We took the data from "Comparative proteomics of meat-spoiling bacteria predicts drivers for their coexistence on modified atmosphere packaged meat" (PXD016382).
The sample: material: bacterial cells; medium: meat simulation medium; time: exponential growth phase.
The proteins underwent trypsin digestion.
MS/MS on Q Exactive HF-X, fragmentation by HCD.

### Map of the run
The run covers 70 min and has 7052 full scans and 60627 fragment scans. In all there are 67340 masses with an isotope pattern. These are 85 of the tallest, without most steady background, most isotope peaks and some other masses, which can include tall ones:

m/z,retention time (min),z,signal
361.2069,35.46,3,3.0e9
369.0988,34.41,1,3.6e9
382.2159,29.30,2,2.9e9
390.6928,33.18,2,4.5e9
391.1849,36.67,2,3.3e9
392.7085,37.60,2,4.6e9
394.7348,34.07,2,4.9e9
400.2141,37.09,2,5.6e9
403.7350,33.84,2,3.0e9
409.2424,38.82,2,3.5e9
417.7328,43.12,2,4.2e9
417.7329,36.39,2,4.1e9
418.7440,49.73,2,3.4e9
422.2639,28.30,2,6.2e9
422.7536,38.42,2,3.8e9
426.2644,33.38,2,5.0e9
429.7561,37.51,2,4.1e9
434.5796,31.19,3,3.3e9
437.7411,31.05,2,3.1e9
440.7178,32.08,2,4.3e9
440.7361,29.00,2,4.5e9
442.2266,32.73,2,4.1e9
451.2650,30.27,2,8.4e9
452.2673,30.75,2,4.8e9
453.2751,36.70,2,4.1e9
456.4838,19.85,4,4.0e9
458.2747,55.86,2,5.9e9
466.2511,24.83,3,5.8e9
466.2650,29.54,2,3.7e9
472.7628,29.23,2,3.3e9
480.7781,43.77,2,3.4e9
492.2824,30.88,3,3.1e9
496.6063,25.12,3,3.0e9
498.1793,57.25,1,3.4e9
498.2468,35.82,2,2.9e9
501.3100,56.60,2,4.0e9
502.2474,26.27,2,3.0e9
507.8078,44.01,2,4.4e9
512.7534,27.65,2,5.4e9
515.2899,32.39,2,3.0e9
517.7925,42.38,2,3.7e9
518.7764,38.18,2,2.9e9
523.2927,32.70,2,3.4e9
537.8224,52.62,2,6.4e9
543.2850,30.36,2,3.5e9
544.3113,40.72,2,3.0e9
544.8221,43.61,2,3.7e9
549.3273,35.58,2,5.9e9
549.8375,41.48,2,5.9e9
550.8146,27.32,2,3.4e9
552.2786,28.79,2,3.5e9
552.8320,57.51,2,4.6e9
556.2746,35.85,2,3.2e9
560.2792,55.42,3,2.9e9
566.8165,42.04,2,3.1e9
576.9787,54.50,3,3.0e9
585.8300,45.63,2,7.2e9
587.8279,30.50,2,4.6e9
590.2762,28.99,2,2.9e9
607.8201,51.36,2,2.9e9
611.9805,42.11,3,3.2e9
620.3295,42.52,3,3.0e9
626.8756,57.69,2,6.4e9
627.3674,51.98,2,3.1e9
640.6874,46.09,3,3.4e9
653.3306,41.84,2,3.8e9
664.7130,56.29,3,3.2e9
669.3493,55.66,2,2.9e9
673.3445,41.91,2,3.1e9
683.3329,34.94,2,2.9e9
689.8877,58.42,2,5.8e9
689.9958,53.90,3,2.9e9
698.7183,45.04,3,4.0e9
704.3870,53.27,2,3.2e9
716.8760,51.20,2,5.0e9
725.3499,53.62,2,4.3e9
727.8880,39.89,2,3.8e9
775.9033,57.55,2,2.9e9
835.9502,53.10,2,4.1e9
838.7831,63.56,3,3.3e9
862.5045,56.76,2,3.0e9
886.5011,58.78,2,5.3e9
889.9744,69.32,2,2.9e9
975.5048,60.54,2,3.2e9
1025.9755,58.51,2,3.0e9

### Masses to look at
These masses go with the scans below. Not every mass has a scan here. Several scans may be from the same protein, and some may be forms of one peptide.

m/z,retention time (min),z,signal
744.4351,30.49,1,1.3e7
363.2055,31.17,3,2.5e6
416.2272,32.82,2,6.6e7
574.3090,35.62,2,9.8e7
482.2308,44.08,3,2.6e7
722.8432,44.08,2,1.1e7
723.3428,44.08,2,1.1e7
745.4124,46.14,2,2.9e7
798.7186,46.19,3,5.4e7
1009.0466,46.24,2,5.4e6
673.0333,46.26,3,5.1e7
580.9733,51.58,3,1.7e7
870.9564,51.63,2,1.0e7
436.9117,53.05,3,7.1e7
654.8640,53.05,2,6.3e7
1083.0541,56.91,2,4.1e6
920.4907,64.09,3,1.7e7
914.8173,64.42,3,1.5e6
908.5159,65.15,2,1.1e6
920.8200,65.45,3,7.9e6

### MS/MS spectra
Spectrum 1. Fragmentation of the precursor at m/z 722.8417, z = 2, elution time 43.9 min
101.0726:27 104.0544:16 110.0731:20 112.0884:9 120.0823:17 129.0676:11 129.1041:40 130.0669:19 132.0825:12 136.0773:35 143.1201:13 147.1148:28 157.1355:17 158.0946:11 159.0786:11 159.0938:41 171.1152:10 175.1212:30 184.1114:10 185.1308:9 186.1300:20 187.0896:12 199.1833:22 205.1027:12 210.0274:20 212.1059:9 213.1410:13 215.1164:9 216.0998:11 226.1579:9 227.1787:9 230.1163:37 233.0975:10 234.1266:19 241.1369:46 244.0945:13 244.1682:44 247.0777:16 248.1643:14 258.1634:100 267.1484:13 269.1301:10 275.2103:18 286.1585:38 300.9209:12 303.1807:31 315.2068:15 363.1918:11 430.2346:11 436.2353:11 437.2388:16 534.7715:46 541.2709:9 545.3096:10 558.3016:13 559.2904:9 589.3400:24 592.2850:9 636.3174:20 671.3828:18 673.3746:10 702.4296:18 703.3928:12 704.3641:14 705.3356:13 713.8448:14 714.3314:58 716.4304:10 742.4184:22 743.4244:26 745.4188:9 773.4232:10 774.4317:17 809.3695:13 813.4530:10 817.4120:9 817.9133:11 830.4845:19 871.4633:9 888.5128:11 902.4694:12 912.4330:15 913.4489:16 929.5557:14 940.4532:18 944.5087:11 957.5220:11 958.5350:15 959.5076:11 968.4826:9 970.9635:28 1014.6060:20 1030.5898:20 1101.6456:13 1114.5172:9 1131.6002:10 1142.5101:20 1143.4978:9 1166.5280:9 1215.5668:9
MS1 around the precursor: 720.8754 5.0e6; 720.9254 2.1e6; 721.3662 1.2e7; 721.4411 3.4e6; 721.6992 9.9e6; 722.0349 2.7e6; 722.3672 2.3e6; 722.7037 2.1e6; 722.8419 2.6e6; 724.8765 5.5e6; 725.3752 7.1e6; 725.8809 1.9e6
Annotated peaks:
* 175.1212 = y1 +R
* 303.1807 = y3 +AG
* 636.3174 = y6 +FGE
* 912.4330 = y8 +FE
* 534.7715 = y9(2+) +R
* 592.2850 = y10(2+) +D
* 809.3695 = b6
* 1142.5101 = b9 +FGE
* 158.0946 = y1-NH3
* 215.1164 = y2-NH3
* 286.1585 = y3-NH3
* 1166.5280 = y10-NH3
* 234.1266 = a2
* 1114.5172 = a9
* 713.8448 = p-H2O(2+)
* 714.3314 = p-NH3(2+)
* 112.0884 = Imm-R-NH3
* 120.0823 = Imm-F
Candidate: NFDRFEFGEAGR [near certain]
From: Valine--tRNA ligase (valS, A0AB35FX62)
Another precursor seems to contribute: AGTMTTVHAYTASQALQDAPK (3+), giving b2 129.0676, y1 147.1148, b3 230.1163, y2 244.1682, y3 315.2068, y4 430.2346, y6 671.3828, y7 742.4184

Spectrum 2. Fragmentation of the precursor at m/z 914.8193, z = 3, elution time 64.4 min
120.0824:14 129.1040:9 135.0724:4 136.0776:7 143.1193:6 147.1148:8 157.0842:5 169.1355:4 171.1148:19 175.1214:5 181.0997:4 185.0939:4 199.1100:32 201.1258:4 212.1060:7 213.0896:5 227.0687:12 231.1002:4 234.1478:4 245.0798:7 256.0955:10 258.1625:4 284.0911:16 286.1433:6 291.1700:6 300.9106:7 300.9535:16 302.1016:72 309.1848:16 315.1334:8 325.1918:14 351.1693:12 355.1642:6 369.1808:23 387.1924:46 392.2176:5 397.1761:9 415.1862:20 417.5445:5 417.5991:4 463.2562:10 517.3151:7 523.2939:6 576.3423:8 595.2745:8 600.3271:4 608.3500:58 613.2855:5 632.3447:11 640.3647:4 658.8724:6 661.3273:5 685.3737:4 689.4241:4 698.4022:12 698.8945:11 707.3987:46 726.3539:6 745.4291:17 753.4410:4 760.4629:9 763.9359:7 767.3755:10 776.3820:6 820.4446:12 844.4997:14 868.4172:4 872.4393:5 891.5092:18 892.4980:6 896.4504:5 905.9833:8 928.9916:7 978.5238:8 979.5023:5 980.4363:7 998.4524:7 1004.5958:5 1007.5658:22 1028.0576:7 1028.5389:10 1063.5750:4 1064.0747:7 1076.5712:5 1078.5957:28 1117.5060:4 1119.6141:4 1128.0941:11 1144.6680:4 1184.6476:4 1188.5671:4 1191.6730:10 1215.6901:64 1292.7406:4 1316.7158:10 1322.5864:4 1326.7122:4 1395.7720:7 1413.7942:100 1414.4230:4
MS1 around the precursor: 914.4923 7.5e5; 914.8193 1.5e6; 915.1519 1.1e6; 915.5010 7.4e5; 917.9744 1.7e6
Annotated peaks:
* 175.1214 = y1 +R
* 517.3151 = y4 +QTL
* 632.3447 = y5 +D
* 745.4291 = y6 +L
* 844.4997 = y7 +V
* 1007.5658 = y8 +Y
* 1078.5957 = y9 +A
* 1191.6730 = y10 +L
* 1292.7406 = y11 +T
* 231.1002 = b2 +ET
* 998.4524 = b10
* 776.3820 = b15(2+)
* 213.0896 = b2-H2O
* 980.4363 = b10-H2O
* 767.3755 = b15-H2O(2+)
* 136.0776 = Imm-Y
Candidate: ETLN[Ammonia-loss]GDADKAPVQQTLAYVLDQTLR [long shot]
From: Valine--tRNA ligase (valS, A0AB35FX62), if the peptide is right

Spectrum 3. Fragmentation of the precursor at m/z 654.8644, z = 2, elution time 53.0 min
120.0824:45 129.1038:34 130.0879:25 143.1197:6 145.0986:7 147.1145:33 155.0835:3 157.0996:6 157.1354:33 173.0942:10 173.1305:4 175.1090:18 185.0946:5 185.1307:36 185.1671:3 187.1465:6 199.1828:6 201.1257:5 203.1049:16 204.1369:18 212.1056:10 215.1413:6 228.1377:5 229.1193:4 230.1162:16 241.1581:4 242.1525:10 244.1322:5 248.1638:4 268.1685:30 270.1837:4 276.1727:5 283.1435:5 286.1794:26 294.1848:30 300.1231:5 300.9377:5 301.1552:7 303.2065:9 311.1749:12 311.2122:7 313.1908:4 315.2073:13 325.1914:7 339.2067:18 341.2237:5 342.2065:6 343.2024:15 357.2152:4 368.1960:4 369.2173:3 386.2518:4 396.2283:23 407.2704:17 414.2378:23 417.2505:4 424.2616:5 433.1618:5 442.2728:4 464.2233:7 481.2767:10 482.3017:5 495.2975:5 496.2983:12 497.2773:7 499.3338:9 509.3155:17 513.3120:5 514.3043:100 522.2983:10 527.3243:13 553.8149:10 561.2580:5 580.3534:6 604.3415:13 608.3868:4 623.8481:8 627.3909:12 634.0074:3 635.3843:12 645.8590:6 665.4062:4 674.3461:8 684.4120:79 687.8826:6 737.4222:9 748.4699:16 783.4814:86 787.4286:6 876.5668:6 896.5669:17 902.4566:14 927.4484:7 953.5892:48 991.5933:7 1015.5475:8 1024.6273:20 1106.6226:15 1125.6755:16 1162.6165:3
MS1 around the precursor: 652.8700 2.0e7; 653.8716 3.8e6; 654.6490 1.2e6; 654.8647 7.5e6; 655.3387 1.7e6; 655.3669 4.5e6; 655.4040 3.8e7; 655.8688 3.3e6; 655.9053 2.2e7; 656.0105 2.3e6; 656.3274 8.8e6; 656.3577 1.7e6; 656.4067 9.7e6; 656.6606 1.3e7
Annotated peaks:
* 147.1145 = y1 +K
* 294.1848 = y2 +F
* 407.2704 = y3 +I
* 522.2983 = y4 +D
* 635.3843 = y5 +I
* 748.4699 = y6 +L
* 876.5668 = y7 +K
* 991.5933 = y8 +D
* 496.2983 = y8(2+)
* 1106.6226 = y9 +D
* 553.8149 = y9(2+)
* 604.3415 = y10(2+) +T
* 203.1049 = b2 +TT
* 433.1618 = b4 +DD
* 561.2580 = b5 +K
* 674.3461 = b6 +L
* 787.4286 = b7 +I
* 902.4566 = b8 +D
* 1015.5475 = b9 +I
* 1162.6165 = b10 +F
* 129.1038 = y1-H2O
* 130.0879 = y1-NH3
* 276.1727 = y2-H2O
* 185.0946 = b2-H2O
* 300.1231 = b3-H2O
* 175.1090 = a2
* 645.8590 = p-H2O(2+)
* 342.2065 = int LID
* 357.2152 = int DKL
* 120.0824 = Imm-F
Candidate: TTDDKLIDIFK [near certain]
From: Valine--tRNA ligase (valS, A0AB35FX62)

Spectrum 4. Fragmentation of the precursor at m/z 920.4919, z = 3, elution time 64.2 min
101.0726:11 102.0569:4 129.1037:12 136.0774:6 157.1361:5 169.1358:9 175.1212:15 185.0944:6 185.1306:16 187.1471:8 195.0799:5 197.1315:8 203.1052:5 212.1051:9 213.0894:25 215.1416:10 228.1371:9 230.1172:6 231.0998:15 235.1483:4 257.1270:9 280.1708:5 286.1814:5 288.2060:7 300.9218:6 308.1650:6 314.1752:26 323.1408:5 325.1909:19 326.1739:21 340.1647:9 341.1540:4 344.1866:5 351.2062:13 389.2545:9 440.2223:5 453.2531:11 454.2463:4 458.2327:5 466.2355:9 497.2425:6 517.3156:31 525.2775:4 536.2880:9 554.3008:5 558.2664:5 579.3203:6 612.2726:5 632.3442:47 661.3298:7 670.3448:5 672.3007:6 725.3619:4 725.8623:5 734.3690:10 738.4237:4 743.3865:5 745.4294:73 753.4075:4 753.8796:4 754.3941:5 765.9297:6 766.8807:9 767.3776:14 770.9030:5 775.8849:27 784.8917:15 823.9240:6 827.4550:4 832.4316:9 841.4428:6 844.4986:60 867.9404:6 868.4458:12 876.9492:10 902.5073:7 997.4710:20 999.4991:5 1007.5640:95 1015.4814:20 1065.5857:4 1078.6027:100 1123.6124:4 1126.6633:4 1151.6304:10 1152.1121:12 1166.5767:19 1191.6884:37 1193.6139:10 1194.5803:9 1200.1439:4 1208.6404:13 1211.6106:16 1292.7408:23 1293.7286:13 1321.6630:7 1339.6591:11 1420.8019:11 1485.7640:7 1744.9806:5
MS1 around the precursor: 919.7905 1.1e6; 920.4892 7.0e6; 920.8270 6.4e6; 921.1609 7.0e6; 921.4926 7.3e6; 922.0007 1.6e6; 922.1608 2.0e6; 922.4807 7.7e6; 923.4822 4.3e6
Annotated peaks:
* 175.1212 = y1 +R
* 288.2060 = y2 +L
* 389.2545 = y3 +T
* 517.3156 = y4 +Q
* 632.3442 = y5 +D
* 745.4294 = y6 +L
* 844.4986 = y7 +V
* 1007.5640 = y8 +Y
* 1078.6027 = y9 +A
* 1191.6884 = y10 +L
* 1292.7408 = y11 +T
* 1420.8019 = y12 +Q
* 1744.9806 = y15 +PVQ
* 1065.5857 = y19(2+)
* 1151.6304 = y21(2+) +GD
* 1208.6404 = y22(2+) +N
* 231.0998 = b2 +ET
* 344.1866 = b3 +L
* 458.2327 = b4 +N
* 1015.4814 = b10
* 1211.6106 = b12 +PV
* 1339.6591 = b13 +Q
* 734.3690 = b14(2+) +Q
* 784.8917 = b15(2+) +T
* 876.9492 = b17(2+) +LA
* 308.1650 = y5-NH3(2+)
* 765.9297 = y13-H2O(2+)
* 213.0894 = b2-H2O
* 326.1739 = b3-H2O
* 440.2223 = b4-H2O
* 497.2425 = b5-H2O
* 612.2726 = b6-H2O
* 997.4710 = b10-H2O
* 1194.5803 = b12-NH3
* 1321.6630 = b13-H2O
* 661.3298 = b13-H2O(2+)
* 725.3619 = b14-H2O(2+)
* 775.8849 = b15-H2O(2+)
* 832.4316 = b16-H2O(2+)
* 867.9404 = b17-H2O(2+)
* 868.4458 = b17-NH3(2+)
* 999.4991 = b19-NH3(2+)
* 102.0569 = a1
* 203.1052 = a2
* 157.1361 = int LA-CO
* 169.1358 = int PV-CO
* 185.1306 = int LA
* 187.1471 = int TL-CO
* 197.1315 = int PV
* 212.1051 = int QT-H2O
* 215.1416 = int TL
* 228.1371 = int LN
* 230.1172 = int QT
* 257.1270 = int QQ
* 286.1814 = int TLA
* 325.1909 = int PVQ
* 453.2531 = int PVQQ
* 554.3008 = int PVQQT
* 101.0726 = Imm-Q
* 136.0774 = Imm-Y
* 725.8623 = b14-H2O(2+) isotope
Candidate: ETLNGDADKAPVQQTLAYVLDQTLR [near certain]
From: Valine--tRNA ligase (valS, A0AB35FX62)

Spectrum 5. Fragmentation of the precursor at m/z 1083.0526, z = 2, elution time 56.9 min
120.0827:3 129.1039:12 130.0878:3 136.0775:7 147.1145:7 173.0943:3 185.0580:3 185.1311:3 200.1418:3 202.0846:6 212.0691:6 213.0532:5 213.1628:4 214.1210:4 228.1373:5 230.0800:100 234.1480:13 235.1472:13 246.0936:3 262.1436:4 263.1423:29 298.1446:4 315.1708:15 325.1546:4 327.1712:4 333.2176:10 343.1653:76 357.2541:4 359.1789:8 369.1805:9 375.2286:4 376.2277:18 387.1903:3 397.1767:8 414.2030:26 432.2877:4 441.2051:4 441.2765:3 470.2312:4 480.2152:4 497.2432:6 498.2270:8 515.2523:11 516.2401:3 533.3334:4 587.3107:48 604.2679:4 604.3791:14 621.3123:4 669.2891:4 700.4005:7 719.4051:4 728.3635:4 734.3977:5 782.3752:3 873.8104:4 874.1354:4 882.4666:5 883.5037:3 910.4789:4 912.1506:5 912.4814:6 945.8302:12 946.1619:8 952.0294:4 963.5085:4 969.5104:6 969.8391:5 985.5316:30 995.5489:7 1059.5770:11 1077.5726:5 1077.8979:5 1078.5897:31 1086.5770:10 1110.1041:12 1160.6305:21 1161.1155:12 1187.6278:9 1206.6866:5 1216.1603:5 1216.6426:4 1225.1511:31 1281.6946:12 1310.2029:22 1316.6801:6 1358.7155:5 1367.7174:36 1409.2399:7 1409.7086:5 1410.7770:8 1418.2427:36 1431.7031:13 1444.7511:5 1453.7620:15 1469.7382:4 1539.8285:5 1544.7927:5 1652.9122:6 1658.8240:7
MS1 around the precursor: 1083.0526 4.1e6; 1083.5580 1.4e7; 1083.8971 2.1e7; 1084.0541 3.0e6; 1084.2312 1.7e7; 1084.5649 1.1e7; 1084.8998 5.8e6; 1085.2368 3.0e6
Annotated peaks:
* 147.1145 = y1 +K
* 262.1436 = y2 +D
* 375.2286 = y3 +L
* 587.3107 = y5 +PD
* 700.4005 = y6 +L
* 985.5316 = y9 +PST
* 1086.5770 = y10 +T
* 1187.6278 = y11 +T
* 1316.6801 = y12 +E
* 1431.7031 = y13 +D
* 1544.7927 = y14 +L
* 1658.8240 = y15 +N
* 263.1423 = b2 +YV
* 376.2277 = b3 +I
* 621.3123 = b5 +MN
* 734.3977 = b6 +L
* 129.1039 = y1-H2O
* 130.0878 = y1-NH3
* 235.1472 = a2
* 359.1789 = int IMN
* 387.1903 = int TTPS
* 441.2051 = int PDLD
* 136.0775 = Imm-Y
Candidate: YVIMNLDETTPSTLPDLDK [near certain]
From: Valine--tRNA ligase (valS, A0AB35FX62)
Another precursor seems to contribute: DNLATNGIETTGASHILEGFKPVYDATVVSK (3+), giving b2 230.0800, y2 234.1480, y3 333.2176, b3 343.1653, b4 414.2030, y4 432.2877, b5 515.2523, y5 533.3334, y7 719.4051, y8 882.4666, y10 1078.5897, y11 1206.6866, y13 1410.7770, y14 1539.8285, y15 1652.9122

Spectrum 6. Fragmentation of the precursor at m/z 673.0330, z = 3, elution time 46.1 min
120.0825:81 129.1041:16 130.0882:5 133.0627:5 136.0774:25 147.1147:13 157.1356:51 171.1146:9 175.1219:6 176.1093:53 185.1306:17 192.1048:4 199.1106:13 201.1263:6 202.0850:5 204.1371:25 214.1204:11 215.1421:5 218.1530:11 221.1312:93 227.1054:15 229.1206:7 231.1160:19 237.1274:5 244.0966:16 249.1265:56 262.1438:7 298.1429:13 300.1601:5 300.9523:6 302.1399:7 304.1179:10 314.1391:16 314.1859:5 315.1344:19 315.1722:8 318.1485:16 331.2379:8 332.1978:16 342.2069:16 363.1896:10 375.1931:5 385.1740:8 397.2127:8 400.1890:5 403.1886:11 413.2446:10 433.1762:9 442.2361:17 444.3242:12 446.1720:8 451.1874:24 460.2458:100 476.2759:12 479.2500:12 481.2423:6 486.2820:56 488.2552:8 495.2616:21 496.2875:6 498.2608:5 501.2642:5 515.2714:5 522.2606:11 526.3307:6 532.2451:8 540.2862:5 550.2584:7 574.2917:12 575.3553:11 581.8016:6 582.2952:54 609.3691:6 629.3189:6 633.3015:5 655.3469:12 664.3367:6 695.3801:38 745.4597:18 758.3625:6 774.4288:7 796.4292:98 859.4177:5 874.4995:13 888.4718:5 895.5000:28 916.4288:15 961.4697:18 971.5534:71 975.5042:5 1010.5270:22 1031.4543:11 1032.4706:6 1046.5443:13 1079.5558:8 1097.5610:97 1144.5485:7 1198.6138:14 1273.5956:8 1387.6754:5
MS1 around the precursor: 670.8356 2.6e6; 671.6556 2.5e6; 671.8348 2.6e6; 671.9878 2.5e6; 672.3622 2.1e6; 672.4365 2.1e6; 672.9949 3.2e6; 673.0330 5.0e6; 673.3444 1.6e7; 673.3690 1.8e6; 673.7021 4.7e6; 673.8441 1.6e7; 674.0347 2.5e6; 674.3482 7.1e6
Annotated peaks:
* 147.1147 = y1 +K
* 363.1896 = y3 +SE
* 476.2759 = y4 +L
* 575.3553 = y5 +V
* 745.4597 = y7 +AV
* 874.4995 = y8 +E
* 971.5534 = y9 +P
* 486.2820 = y9(2+)
* 171.1146 = b2 +LG
* 400.1890 = b4 +ND
* 774.4288 = b7 +KFV
* 888.4718 = b8 +N
* 975.5042 = b9 +S
* 488.2552 = b9(2+)
* 1046.5443 = b10 +A
* 129.1041 = y1-H2O
* 130.0882 = y1-NH3
* 479.2500 = b9-H2O(2+)
* 120.0825 = Imm-F
Candidate: LGNDKFVNSAPEAVVLSEK [near certain]
From: Valine--tRNA ligase (valS, A0AB35FX62)
Another precursor seems to contribute: FTSDVTLSYQGK (2+), giving y2 204.1371, b2 249.1265, y3 332.1978, b4 451.1874, y4 495.2616, b5 550.2584, y5 582.2952, y6 695.3801, y7 796.4292, y8 895.5000, y9 1010.5270, y10 1097.5610, y11 1198.6138

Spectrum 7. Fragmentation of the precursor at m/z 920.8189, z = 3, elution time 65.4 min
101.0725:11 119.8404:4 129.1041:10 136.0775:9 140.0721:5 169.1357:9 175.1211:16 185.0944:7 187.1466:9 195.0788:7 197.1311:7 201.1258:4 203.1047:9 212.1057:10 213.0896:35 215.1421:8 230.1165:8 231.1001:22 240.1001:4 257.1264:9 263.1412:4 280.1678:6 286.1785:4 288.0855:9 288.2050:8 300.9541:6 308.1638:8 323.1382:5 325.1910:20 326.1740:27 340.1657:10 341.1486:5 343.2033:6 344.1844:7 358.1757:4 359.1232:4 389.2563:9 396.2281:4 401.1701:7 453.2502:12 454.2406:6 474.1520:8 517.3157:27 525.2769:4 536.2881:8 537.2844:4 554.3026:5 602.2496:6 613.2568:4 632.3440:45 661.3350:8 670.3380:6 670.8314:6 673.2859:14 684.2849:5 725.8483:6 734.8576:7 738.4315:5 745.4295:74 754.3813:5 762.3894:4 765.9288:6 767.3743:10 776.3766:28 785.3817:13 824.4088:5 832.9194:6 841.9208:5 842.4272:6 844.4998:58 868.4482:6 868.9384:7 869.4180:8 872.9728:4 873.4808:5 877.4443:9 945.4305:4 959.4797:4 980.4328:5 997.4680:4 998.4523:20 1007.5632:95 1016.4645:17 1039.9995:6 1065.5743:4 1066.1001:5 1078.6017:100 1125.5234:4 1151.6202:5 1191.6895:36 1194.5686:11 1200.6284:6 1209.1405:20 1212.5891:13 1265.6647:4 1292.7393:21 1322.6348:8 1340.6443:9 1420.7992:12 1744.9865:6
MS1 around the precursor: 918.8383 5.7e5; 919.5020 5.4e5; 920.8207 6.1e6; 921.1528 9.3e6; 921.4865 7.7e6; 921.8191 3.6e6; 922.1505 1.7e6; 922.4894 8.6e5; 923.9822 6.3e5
Relative to scan 4, this peptide measures about 0.98 Da heavier. The peaks in common include that scan's y7, y8, y9, y10, y11, y12, y15 and y21(2+). Shifted by that mass, divided by the ion's charge: that scan's b10 to 1016.4645, b12 to 1212.5891, b13 to 1340.6443, b14(2+) to 734.8576, b15(2+) to 785.3817.
Annotated peaks:
* 175.1211 = y1 +R
* 288.2050 = y2 +L
* 389.2563 = y3 +T
* 517.3157 = y4 +Q
* 632.3440 = y5 +D
* 745.4295 = y6 +L
* 844.4998 = y7 +V
* 1007.5632 = y8 +Y
* 1078.6017 = y9 +A
* 1191.6895 = y10 +L
* 1292.7393 = y11 +T
* 1420.7992 = y12 +Q
* 1744.9865 = y15 +PVQ
* 1151.6202 = y21(2+)
* 1209.1405 = y22(2+) +N[Deamidated]
* 1265.6647 = y23(2+) +L
* 231.1001 = b2 +ET
* 344.1844 = b3 +L
* 945.4305 = b9
* 1016.4645 = b10 +A
* 1212.5891 = b12 +PV
* 1340.6443 = b13 +Q
* 670.8314 = b13(2+)
* 734.8576 = b14(2+) +Q
* 785.3817 = b15(2+) +T
* 841.9208 = b16(2+) +L
* 877.4443 = b17(2+) +A
* 308.1638 = y5-NH3(2+)
* 765.9288 = y13-H2O(2+)
* 1200.6284 = y22-NH3(2+)
* 213.0896 = b2-H2O
* 326.1740 = b3-H2O
* 613.2568 = b6-H2O
* 684.2849 = b7-H2O
* 998.4523 = b10-H2O
* 1194.5686 = b12-H2O
* 1322.6348 = b13-H2O
* 725.8483 = b14-H2O(2+)
* 776.3766 = b15-H2O(2+)
* 832.9194 = b16-H2O(2+)
* 868.4482 = b17-H2O(2+)
* 868.9384 = b17-NH3(2+)
* 203.1047 = a2
* 169.1357 = int PV-CO
* 187.1466 = int TL-CO
* 197.1311 = int PV
* 212.1057 = int QT-H2O
* 215.1421 = int TL
* 230.1165 = int QT
* 257.1264 = int QQ
* 263.1412 = int YV
* 286.1785 = int TLA
* 288.0855 = int N[Deamidated]GD
* 325.1910 = int PVQ
* 340.1657 = int QQT-H2O
* 343.2033 = int QTL
* 358.1757 = int QQT
* 359.1232 = int N[Deamidated]GDA
* 396.2281 = int APVQ
* 401.1701 = int LN[Deamidated]GD
* 453.2502 = int PVQQ
* 554.3026 = int PVQQT
* 101.0725 = Imm-Q
* 136.0775 = Imm-Y
* 842.4272 = b16(2+) isotope
Candidate: ETLN[Deamidated]GDADKAPVQQTLAYVLDQTLR [near certain]
From: Valine--tRNA ligase (valS, A0AB35FX62)

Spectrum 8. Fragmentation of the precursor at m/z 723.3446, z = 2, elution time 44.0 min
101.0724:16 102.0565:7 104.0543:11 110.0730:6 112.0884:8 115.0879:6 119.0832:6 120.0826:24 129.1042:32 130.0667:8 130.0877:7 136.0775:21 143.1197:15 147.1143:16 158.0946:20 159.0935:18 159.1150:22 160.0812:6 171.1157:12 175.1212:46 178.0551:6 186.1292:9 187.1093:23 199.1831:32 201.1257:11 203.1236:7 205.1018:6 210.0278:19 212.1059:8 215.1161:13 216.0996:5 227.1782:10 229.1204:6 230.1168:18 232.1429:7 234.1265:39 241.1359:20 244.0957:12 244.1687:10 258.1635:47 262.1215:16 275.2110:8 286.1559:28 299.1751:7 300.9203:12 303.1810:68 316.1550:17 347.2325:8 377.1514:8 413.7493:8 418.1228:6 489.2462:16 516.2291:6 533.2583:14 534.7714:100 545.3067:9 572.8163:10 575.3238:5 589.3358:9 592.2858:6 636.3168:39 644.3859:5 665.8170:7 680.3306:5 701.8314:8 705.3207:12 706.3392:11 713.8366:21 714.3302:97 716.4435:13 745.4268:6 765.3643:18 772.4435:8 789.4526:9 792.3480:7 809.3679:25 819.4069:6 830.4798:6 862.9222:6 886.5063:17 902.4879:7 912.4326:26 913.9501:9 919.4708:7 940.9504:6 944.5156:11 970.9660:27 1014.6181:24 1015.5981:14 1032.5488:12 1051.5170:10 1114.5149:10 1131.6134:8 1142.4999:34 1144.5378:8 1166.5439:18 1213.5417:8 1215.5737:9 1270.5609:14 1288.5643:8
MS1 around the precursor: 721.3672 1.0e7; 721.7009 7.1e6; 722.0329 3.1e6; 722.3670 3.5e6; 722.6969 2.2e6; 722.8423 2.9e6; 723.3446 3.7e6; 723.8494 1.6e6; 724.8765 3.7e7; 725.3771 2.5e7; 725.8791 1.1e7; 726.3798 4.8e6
Annotated peaks:
* 175.1212 = y1 +R
* 232.1429 = y2 +G
* 303.1810 = y3 +A
* 489.2462 = y5 +GE
* 636.3168 = y6 +F
* 765.3643 = y7 +E
* 912.4326 = y8 +F
* 534.7714 = y9(2+) +R
* 592.2858 = y10(2+) +D
* 665.8170 = y11(2+) +F
* 262.1215 = b2 +NF
* 377.1514 = b3 +D
* 533.2583 = b4 +R
* 809.3679 = b6 +FE
* 1142.4999 = b9 +FGE
* 1213.5417 = b10 +A
* 1270.5609 = b11 +G
* 158.0946 = y1-NH3
* 215.1161 = y2-NH3
* 286.1559 = y3-NH3
* 1051.5170 = y9-NH3
* 1166.5439 = y10-NH3
* 516.2291 = b4-NH3
* 792.3480 = b6-NH3
* 234.1265 = a2
* 1114.5149 = a9
* 713.8366 = p-H2O(2+)
* 714.3302 = p-NH3(2+)
* 205.1018 = int FG
* 102.0565 = Imm-E
* 112.0884 = Imm-R-NH3
* 120.0826 = Imm-F
Candidate: NFDRFEFGEAGR isolated at M+1 [near certain]
From: Valine--tRNA ligase (valS, A0AB35FX62)

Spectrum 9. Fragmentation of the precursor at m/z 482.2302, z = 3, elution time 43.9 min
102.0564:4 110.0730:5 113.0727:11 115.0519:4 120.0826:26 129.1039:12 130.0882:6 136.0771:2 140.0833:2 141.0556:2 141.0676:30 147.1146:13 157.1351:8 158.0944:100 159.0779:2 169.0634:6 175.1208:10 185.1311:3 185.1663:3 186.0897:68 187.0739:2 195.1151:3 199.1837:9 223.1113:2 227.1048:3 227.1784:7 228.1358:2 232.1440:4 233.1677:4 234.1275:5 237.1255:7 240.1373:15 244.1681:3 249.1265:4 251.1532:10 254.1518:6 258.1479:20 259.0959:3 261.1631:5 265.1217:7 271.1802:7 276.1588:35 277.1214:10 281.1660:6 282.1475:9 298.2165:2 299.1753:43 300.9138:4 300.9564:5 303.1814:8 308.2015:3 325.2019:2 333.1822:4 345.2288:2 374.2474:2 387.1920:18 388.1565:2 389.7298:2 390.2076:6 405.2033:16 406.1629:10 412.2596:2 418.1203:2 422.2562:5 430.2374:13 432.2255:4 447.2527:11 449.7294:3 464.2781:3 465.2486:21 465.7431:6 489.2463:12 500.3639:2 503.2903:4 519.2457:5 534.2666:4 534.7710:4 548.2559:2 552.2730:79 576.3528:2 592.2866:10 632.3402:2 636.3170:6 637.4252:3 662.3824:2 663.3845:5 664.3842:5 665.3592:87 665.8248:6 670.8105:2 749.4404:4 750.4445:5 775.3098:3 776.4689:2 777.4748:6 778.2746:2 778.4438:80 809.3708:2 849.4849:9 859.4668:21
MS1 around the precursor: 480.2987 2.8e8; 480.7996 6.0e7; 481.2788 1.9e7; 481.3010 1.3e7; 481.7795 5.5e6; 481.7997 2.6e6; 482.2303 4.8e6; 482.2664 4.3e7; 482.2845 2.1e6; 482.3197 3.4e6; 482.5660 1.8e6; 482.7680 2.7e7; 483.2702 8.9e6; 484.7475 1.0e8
The same neutral mass as scan 1, in a different charge state and at about the same time. The peaks in common include that scan's b6, y1, y3, y6, y9(2+) and y10(2+).
Annotated peaks:
* 175.1208 = y1 +R
* 232.1440 = y2 +G
* 303.1814 = y3 +A
* 432.2255 = y4 +E
* 489.2463 = y5 +G
* 636.3170 = y6 +F
* 534.7710 = y9(2+) +RFE
* 592.2866 = y10(2+) +D
* 665.8248 = y11(2+) +F
* 809.3708 = b6
* 158.0944 = y1-NH3
* 234.1275 = a2
* 102.0564 = Imm-E
* 120.0826 = Imm-F
Candidate: NFDRFEFGEAGR [near certain]
From: Valine--tRNA ligase (valS, A0AB35FX62)

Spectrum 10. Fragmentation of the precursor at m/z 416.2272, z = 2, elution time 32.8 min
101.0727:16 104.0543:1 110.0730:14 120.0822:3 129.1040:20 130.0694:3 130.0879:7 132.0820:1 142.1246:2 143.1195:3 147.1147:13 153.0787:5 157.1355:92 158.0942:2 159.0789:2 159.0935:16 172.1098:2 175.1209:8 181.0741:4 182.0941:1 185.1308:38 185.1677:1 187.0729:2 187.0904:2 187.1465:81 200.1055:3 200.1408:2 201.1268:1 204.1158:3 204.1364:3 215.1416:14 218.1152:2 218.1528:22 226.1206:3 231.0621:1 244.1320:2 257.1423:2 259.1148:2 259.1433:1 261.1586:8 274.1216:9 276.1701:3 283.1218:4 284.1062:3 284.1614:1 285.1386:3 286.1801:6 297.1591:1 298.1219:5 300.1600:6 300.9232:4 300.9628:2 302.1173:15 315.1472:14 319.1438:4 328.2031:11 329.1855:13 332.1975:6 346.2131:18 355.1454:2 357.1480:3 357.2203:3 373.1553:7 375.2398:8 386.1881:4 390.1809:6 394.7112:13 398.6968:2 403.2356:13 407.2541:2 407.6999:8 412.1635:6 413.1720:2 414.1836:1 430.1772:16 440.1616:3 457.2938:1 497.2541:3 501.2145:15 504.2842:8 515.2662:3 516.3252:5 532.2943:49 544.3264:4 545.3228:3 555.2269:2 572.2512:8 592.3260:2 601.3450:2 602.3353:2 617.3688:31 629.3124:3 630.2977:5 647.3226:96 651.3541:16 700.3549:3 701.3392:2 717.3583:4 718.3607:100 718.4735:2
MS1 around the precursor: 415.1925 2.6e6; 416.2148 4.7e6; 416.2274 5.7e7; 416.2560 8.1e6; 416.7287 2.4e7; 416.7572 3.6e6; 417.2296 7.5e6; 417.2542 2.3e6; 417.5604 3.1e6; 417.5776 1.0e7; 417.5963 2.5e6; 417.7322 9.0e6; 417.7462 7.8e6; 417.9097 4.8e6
Annotated peaks:
* 147.1147 = y1 +K
* 218.1528 = y2 +A
* 346.2131 = y3 +Q
* 532.2943 = y4 +W
* 647.3226 = y5 +D
* 718.3607 = y6 +A
* 185.1308 = b2 +LA
* 300.1600 = b3 +D
* 129.1040 = y1-H2O
* 130.0879 = y1-NH3
* 200.1408 = y2-H2O
* 201.1268 = y2-NH3
* 328.2031 = y3-H2O
* 329.1855 = y3-NH3
* 515.2662 = y4-NH3
* 629.3124 = y5-H2O
* 630.2977 = y5-NH3
* 700.3549 = y6-H2O
* 701.3392 = y6-NH3
* 157.1355 = a2
* 159.0789 = int AD-CO
* 172.1098 = int QA-CO
* 187.0729 = int AD
* 200.1055 = int QA
* 274.1216 = int DW-CO
* 302.1173 = int DW
* 315.1472 = int WQ
* 373.1553 = int ADW
* 386.1881 = int WQA
* 430.1772 = int DWQ
* 501.2145 = int ADWQ
* 101.0727 = Imm-Q
* 159.0935 = Imm-W
Candidate: LADWQAK [near certain]
From: Valine--tRNA ligase (valS, A0AB35FX62)

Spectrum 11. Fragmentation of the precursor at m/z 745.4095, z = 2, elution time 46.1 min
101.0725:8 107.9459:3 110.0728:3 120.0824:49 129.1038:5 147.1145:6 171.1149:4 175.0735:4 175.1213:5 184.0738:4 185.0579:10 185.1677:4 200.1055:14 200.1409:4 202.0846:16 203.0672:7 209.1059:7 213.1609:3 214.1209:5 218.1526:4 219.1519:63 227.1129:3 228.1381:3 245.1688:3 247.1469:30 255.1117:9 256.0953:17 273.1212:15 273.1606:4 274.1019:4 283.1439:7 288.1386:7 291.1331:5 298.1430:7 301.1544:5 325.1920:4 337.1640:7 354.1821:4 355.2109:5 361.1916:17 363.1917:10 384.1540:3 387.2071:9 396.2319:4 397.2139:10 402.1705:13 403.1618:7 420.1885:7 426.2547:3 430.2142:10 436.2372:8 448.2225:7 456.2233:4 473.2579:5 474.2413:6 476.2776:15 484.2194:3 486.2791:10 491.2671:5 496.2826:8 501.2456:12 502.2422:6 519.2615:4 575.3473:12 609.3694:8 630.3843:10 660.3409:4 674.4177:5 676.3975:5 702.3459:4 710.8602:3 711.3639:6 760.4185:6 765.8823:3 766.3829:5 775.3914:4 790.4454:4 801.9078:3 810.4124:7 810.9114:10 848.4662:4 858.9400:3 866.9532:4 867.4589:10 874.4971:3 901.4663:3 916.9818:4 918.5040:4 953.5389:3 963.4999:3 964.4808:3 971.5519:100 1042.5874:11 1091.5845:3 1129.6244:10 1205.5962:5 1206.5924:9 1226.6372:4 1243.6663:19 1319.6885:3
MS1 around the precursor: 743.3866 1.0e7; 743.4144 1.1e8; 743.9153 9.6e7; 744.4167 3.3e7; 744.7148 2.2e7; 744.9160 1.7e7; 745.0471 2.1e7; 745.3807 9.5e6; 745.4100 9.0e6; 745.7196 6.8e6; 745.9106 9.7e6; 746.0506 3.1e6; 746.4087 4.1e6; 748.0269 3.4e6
Compared with scan 6, this peptide measures about 527.27 Da lighter. The peaks in common include that scan's y1, y3, y4, y5, y8, y9 and y9(2+). Shifted by that mass: scan 6's b8 to 361.1916 (b3 here), b9 to 448.2225 (b4 here), b10 to 519.2615 (b5 here).
Annotated peaks:
* 147.1145 = y1 +K
* 363.1917 = y3 +SE
* 476.2776 = y4 +L
* 575.3473 = y5 +V
* 674.4177 = y6 +V
* 874.4971 = y8 +EA
* 971.5519 = y9 +P
* 486.2791 = y9(2+)
* 1042.5874 = y10 +A
* 1129.6244 = y11 +S
* 1243.6663 = y12 +N
* 247.1469 = b2 +FV
* 361.1916 = b3 +N
* 448.2225 = b4 +S
* 519.2615 = b5 +A
* 129.1038 = y1-H2O
* 953.5389 = y9-H2O
* 1226.6372 = y12-NH3
* 430.2142 = b4-H2O
* 219.1519 = a2
* 491.2671 = a5
* 171.1149 = int AV
* 184.0738 = int NS-H2O
* 185.1677 = int VL-CO
* 202.0846 = int NS
* 213.1609 = int VL
* 214.1209 = int VN
* 255.1117 = int NSA-H2O
* 273.1212 = int NSA
* 283.1439 = int VNS-H2O
* 298.1430 = int APE
* 301.1544 = int VNS
* 397.2139 = int PEAV
* 496.2826 = int PEAVV
* 609.3694 = int PEAVVL
* 120.0824 = Imm-F
Candidate: FVNSAPEAVVLSEK [near certain]
From: Valine--tRNA ligase (valS, A0AB35FX62)

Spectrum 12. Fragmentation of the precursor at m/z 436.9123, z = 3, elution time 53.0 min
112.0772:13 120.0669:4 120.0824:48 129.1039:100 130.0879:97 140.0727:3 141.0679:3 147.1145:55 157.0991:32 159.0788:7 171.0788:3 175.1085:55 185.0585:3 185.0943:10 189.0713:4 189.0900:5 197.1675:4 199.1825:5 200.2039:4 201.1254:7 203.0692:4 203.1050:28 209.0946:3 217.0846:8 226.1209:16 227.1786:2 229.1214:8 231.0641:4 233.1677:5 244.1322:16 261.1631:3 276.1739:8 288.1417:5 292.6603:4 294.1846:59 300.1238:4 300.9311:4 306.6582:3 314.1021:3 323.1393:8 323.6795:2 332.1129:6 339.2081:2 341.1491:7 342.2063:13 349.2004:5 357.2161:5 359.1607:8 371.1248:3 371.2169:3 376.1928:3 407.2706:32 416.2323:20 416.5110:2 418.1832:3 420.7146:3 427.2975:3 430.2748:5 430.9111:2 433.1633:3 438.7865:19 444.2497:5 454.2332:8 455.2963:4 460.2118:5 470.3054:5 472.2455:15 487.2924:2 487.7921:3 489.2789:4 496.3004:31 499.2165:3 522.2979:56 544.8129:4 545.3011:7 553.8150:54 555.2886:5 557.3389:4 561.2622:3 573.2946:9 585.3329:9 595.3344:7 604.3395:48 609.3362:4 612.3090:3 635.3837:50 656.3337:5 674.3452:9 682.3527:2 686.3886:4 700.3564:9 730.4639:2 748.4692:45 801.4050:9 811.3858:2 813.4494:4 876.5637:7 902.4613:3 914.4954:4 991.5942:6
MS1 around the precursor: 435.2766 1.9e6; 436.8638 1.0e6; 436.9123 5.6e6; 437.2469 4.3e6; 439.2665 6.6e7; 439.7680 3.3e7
Same neutral mass as scan 3, at another charge and at about the same time. Recurring here: scan 3's y4, y5, y6, y7, y8, y8(2+), y9(2+) and y10(2+).
Annotated peaks:
* 147.1145 = y1 +K
* 294.1846 = y2 +F
* 407.2706 = y3 +I
* 522.2979 = y4 +D
* 635.3837 = y5 +I
* 748.4692 = y6 +L
* 876.5637 = y7 +K
* 438.7865 = y7(2+)
* 991.5942 = y8 +D
* 496.3004 = y8(2+)
* 553.8150 = y9(2+) +D
* 604.3395 = y10(2+) +T
* 203.1050 = b2 +TT
* 433.1633 = b4 +DD
* 561.2622 = b5 +K
* 674.3452 = b6 +L
* 902.4613 = b8 +ID
* 129.1039 = y1-H2O
* 130.0879 = y1-NH3
* 276.1739 = y2-H2O
* 730.4639 = y6-H2O
* 430.2748 = y7-NH3(2+)
* 487.2924 = y8-H2O(2+)
* 487.7921 = y8-NH3(2+)
* 544.8129 = y9-H2O(2+)
* 545.3011 = y9-NH3(2+)
* 595.3344 = y10-H2O(2+)
* 185.0943 = b2-H2O
* 300.1238 = b3-H2O
* 656.3337 = b6-H2O
* 573.2946 = b10-NH3(2+)
* 175.1085 = a2
* 430.9111 = p-H2O(3+)
* 189.0900 = int TD-CO
* 199.1825 = int LI-CO
* 201.1254 = int ID-CO
* 203.0692 = int DD-CO
* 217.0846 = int TD
* 227.1786 = int LI
* 229.1214 = int ID
* 231.0641 = int DD
* 233.1677 = int IF-CO
* 244.1322 = int DK
* 261.1631 = int IF
* 314.1021 = int TDD-H2O
* 332.1129 = int TDD
* 342.2063 = int LID
* 357.2161 = int DKL
* 359.1607 = int DDK
* 376.1928 = int DIF
* 460.2118 = int TDDK
* 470.3054 = int DKLI
* 472.2455 = int DDKL
* 489.2789 = int IDIF
* 120.0824 = Imm-F
Candidate: TTDDKLIDIFK [near certain]
From: Valine--tRNA ligase (valS, A0AB35FX62)

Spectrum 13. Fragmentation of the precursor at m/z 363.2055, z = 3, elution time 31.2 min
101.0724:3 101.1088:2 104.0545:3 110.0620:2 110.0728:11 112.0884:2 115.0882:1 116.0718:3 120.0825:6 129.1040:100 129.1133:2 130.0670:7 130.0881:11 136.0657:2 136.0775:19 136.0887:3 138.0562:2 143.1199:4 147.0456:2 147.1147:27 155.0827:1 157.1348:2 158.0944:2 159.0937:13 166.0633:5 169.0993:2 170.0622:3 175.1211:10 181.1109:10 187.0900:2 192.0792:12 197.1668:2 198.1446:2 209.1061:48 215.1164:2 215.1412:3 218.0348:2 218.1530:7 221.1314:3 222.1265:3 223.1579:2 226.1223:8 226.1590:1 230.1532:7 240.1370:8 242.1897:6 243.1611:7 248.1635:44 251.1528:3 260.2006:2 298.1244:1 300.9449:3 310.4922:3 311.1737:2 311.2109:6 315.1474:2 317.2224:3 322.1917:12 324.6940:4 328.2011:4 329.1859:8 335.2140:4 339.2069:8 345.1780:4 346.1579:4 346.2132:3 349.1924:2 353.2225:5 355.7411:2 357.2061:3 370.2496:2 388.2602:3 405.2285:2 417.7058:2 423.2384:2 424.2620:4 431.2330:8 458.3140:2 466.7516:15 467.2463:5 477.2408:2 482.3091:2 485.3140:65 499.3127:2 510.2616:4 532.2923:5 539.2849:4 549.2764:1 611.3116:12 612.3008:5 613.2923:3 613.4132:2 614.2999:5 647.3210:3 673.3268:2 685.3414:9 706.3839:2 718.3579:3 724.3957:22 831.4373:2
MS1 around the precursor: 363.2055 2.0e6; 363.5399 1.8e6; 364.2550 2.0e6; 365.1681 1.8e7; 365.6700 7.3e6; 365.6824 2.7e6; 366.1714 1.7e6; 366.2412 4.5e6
Compared with scan 10, this peptide measures about 256.15 Da heavier. Shared peaks include that scan's y1, y2, y3, y4, y5 and y6.
Annotated peaks:
* 147.1147 = y1 +K
* 218.1530 = y2 +A
* 346.2132 = y3 +Q
* 532.2923 = y4 +W
* 647.3210 = y5 +D
* 718.3579 = y6 +A
* 831.4373 = y7 +L
* 370.2496 = b3 +QKL
* 129.1040 = y1-H2O
* 130.0881 = y1-NH3
* 328.2011 = y3-H2O
* 329.1859 = y3-NH3
* 240.1370 = b2-NH3
* 353.2225 = b3-NH3
* 424.2620 = b4-NH3
* 539.2849 = b5-NH3
* 724.3957 = b6-H2O
* 101.0724 = a1
* 357.2061 = p-H2O(3+)
* 101.1088 = Imm-K
* 159.0937 = Imm-W
Candidate: QKLADWQAK [near certain]
From: Valine--tRNA ligase (valS, A0AB35FX62)

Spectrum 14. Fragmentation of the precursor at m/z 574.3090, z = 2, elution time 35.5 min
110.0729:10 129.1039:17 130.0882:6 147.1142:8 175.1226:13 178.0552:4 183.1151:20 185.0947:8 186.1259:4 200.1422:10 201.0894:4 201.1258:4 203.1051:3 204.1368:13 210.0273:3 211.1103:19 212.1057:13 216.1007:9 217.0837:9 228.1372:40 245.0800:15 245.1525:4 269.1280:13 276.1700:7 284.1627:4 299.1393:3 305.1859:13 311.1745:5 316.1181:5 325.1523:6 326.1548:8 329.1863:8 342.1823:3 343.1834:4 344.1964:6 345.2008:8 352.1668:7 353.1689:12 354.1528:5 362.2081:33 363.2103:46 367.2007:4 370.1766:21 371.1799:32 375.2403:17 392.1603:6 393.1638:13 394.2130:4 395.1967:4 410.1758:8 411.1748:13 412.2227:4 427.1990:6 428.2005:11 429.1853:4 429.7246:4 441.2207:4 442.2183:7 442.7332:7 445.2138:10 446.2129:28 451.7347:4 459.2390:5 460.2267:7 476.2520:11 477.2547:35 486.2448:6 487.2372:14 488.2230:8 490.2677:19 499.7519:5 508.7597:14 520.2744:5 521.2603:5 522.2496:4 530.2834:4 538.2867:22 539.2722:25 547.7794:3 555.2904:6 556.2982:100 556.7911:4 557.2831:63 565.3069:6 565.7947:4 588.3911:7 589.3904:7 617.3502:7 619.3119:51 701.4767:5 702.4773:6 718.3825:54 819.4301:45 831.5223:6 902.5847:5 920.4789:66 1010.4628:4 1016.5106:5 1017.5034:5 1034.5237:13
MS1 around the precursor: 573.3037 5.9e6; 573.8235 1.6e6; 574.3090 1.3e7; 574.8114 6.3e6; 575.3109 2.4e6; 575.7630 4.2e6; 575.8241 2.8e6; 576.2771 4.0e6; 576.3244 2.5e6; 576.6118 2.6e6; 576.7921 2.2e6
Annotated peaks:
* 175.1226 = y1 +R
* 276.1700 = y2 +T
* 375.2403 = y3 +V
* 490.2677 = y4 +D
* 619.3119 = y5 +E
* 718.3825 = y6 +V
* 819.4301 = y7 +T
* 920.4789 = y8 +T
* 1034.5237 = y9 +N
* 228.1372 = b2 +LN
* 329.1863 = b3 +T
* 451.7347 = y8-H2O(2+)
* 1016.5106 = y9-H2O
* 1017.5034 = y9-NH3
* 508.7597 = y9-H2O(2+)
* 211.1103 = b2-NH3
* 311.1745 = b3-H2O
* 412.2227 = b4-H2O
* 200.1422 = a2
* 565.3069 = p-H2O(2+)
* 565.7947 = p-NH3(2+)
Candidate: LNTTVEDVTR [near certain]
From: Valine--tRNA ligase (valS, A0AB35FX62)

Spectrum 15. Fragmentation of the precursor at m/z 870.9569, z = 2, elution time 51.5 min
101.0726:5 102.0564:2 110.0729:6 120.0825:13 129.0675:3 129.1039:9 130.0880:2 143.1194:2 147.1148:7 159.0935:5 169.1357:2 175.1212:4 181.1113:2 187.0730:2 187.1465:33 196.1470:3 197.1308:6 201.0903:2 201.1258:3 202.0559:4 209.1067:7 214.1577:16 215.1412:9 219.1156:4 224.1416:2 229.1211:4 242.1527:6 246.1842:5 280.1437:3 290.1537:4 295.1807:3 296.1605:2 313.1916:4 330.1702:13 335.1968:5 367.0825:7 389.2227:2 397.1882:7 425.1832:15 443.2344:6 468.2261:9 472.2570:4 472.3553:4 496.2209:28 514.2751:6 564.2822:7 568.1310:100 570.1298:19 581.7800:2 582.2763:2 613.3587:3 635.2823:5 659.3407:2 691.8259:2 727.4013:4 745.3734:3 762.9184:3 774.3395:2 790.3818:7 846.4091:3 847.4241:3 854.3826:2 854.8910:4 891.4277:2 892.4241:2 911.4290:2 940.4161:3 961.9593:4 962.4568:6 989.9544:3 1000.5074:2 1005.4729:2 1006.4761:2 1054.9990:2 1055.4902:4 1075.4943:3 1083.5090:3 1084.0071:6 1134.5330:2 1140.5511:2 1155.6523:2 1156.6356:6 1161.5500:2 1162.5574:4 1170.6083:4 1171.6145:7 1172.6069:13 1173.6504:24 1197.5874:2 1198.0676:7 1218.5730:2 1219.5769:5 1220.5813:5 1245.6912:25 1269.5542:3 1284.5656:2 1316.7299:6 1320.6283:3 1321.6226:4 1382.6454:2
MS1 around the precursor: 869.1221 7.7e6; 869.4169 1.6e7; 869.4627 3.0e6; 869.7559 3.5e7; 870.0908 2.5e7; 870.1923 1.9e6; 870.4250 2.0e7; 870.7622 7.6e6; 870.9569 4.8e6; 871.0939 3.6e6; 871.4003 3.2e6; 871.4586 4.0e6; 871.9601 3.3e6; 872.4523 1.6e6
Annotated peaks:
* 147.1148 = y1 +K
* 246.1842 = y2 +V
* 472.3553 = y4 +LL
* 1245.6912 = y11
* 1316.7299 = y12 +A
* 727.4013 = y13(2+) +H
* 762.9184 = y14(2+) +A
* 425.1832 = b4
* 496.2209 = b5 +A
* 1269.5542 = b12
* 635.2823 = b12(2+)
* 1382.6454 = b13 +L
* 691.8259 = b13(2+)
* 129.1039 = y1-H2O
* 130.0880 = y1-NH3
* 397.1882 = a4
* 468.2261 = a5
* 102.0564 = Imm-E
* 110.0729 = Imm-H
Candidate: SEAHAPMSTEIDLLVK [near certain]
From: Valine--tRNA ligase (valS, A0AB35FX62)
Another precursor seems to contribute: QIAFAVVGDGEAETGPSMTSWHSTK (3+), giving b2 242.1527, b3 313.1916, y3 335.1968, y4 472.2570, y6 745.3734, y10 1161.5500, y11 1218.5730

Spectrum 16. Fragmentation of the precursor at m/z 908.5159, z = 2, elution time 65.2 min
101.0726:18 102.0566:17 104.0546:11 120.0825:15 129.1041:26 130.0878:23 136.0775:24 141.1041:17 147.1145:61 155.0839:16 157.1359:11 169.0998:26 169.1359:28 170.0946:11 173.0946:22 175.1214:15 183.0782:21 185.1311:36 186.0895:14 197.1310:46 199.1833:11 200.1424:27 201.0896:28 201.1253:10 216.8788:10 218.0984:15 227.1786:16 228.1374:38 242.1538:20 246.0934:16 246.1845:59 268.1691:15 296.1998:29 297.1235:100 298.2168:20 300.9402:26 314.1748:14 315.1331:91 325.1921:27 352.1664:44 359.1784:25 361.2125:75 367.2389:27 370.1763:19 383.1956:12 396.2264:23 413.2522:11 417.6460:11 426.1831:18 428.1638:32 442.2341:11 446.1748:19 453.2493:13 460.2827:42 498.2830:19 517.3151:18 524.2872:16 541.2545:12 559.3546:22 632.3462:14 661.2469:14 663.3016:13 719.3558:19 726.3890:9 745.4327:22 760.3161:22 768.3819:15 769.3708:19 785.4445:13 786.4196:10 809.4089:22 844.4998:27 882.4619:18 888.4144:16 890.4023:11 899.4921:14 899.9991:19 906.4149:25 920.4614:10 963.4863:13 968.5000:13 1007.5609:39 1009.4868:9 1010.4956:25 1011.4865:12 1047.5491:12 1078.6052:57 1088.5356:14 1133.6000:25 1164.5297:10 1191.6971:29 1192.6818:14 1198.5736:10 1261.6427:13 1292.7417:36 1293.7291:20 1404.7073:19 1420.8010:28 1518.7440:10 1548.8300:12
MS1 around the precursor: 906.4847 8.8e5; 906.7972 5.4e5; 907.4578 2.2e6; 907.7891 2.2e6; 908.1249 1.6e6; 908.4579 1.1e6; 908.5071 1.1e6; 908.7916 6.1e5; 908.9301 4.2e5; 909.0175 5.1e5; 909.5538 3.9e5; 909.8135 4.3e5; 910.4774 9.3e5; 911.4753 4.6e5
Relative to scan 4, this peptide measures about 943.44 Da lighter. Recurring here: that scan's y5, y6, y7, y8, y9, y10, y11 and y12. Moved by the same mass: scan 4's b12 to 268.1691 (b3 here), b13 to 396.2264 (b4 here).
Annotated peaks:
* 175.1214 = y1 +R
* 517.3151 = y4 +QTL
* 632.3462 = y5 +D
* 745.4327 = y6 +L
* 844.4998 = y7 +V
* 1007.5609 = y8 +Y
* 1078.6052 = y9 +A
* 1191.6971 = y10 +L
* 1292.7417 = y11 +T
* 1420.8010 = y12 +Q
* 169.0998 = b2 +AP
* 268.1691 = b3 +V
* 396.2264 = b4 +Q
* 524.2872 = b5 +Q
* 141.1041 = a2
* 899.9991 = p-NH3(2+)
* 101.0726 = Imm-Q
* 136.0775 = Imm-Y
Candidate: APVQQTLAYVLDQTLR [near certain]
From: Valine--tRNA ligase (valS, A0AB35FX62)

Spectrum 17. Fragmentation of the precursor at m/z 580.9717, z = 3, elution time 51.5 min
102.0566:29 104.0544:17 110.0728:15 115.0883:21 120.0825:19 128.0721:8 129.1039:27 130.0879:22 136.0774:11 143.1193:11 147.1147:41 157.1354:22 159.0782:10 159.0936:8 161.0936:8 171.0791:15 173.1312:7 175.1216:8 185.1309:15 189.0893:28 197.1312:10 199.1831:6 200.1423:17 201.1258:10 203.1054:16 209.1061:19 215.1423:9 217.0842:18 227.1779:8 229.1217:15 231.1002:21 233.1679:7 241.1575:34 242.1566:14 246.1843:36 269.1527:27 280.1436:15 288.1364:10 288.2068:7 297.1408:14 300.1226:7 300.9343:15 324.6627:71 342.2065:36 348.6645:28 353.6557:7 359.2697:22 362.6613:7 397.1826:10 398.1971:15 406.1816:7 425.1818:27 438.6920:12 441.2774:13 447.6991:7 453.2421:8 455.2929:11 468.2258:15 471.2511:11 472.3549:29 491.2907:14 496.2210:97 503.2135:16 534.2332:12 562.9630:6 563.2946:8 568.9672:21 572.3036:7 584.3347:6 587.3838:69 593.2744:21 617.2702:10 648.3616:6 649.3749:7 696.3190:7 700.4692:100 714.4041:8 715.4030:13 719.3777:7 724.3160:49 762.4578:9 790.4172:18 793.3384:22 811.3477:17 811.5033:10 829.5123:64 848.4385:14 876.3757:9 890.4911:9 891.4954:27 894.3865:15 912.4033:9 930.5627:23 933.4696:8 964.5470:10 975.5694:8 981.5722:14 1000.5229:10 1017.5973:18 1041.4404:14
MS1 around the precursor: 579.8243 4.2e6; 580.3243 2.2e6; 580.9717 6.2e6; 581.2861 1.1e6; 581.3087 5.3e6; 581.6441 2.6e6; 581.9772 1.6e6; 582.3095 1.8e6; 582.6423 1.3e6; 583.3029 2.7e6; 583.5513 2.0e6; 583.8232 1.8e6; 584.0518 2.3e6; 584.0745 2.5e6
Same neutral mass as scan 15, in a different charge state and at about the same time. Recurring here: that scan's b4, b5, y1, y2 and y4.
Annotated peaks:
* 147.1147 = y1 +K
* 246.1843 = y2 +V
* 359.2697 = y3 +L
* 472.3549 = y4 +L
* 587.3838 = y5 +D
* 700.4692 = y6 +I
* 829.5123 = y7 +E
* 930.5627 = y8 +T
* 1017.5973 = y9 +S
* 217.0842 = b2 +SE
* 425.1818 = b4 +AH
* 496.2210 = b5 +A
* 593.2744 = b6 +P
* 297.1408 = b6(2+)
* 724.3160 = b7 +M
* 362.6613 = b7(2+)
* 811.3477 = b8 +S
* 406.1816 = b8(2+)
* 912.4033 = b9 +T
* 1041.4404 = b10 +E
* 129.1039 = y1-H2O
* 130.0879 = y1-NH3
* 811.5033 = y7-H2O
* 288.1364 = b6-H2O(2+)
* 353.6557 = b7-H2O(2+)
* 793.3384 = b8-H2O
* 894.3865 = b9-H2O
* 447.6991 = b9-H2O(2+)
* 189.0893 = a2
* 468.2258 = a5
* 696.3190 = a7
* 199.1831 = int LL-CO
* 201.1258 = int ID-CO
* 203.1054 = int TE-CO
* 209.1061 = int AH
* 227.1779 = int LL
* 229.1217 = int ID
* 231.1002 = int TE
* 280.1436 = int AHA
* 342.2065 = int IDL
* 441.2774 = int DLLV
* 455.2929 = int IDLL
* 471.2511 = int EIDL
* 102.0566 = Imm-E
* 104.0544 = Imm-M
* 110.0728 = Imm-H
Candidate: SEAHAPMSTEIDLLVK [near certain]
From: Valine--tRNA ligase (valS, A0AB35FX62)

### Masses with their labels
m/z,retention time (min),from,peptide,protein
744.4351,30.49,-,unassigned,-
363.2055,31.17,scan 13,QKLADWQAK,valS
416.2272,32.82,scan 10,LADWQAK,valS
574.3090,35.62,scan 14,LNTTVEDVTR,valS
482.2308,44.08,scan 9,NFDRFEFGEAGR,valS
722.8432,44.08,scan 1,NFDRFEFGEAGR,valS
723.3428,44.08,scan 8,NFDRFEFGEAGR isolated at M+1,valS
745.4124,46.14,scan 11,FVNSAPEAVVLSEK,valS
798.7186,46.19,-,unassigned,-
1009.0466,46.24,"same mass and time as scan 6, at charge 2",LGNDKFVNSAPEAVVLSEK,valS
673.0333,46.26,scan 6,LGNDKFVNSAPEAVVLSEK,valS
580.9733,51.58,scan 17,SEAHAPMSTEIDLLVK,valS
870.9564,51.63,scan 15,SEAHAPMSTEIDLLVK,valS
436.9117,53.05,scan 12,TTDDKLIDIFK,valS
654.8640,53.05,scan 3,TTDDKLIDIFK,valS
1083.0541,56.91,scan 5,YVIMNLDETTPSTLPDLDK,valS
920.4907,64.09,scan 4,ETLNGDADKAPVQQTLAYVLDQTLR,valS
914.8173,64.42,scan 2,ETLN[Ammonia-loss]GDADKAPVQQTLAYVLDQTLR (only a guess),"valS, if the peptide is right"
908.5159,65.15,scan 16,APVQQTLAYVLDQTLR,valS
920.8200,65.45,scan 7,ETLN[Deamidated]GDADKAPVQQTLAYVLDQTLR,valS

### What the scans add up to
- Scans 1, 3, 4, 5, 6, 7, 8, 9, 10, 11, 12, 13, 14, 15, 16 and 17: 11 peptides of Valine--tRNA ligase (valS, A0AB35FX62). These scans cover residues 596-614, 626-647, 667-691, 754-780 and 852-879 of its 894 residues. Scan 2 may belong here too.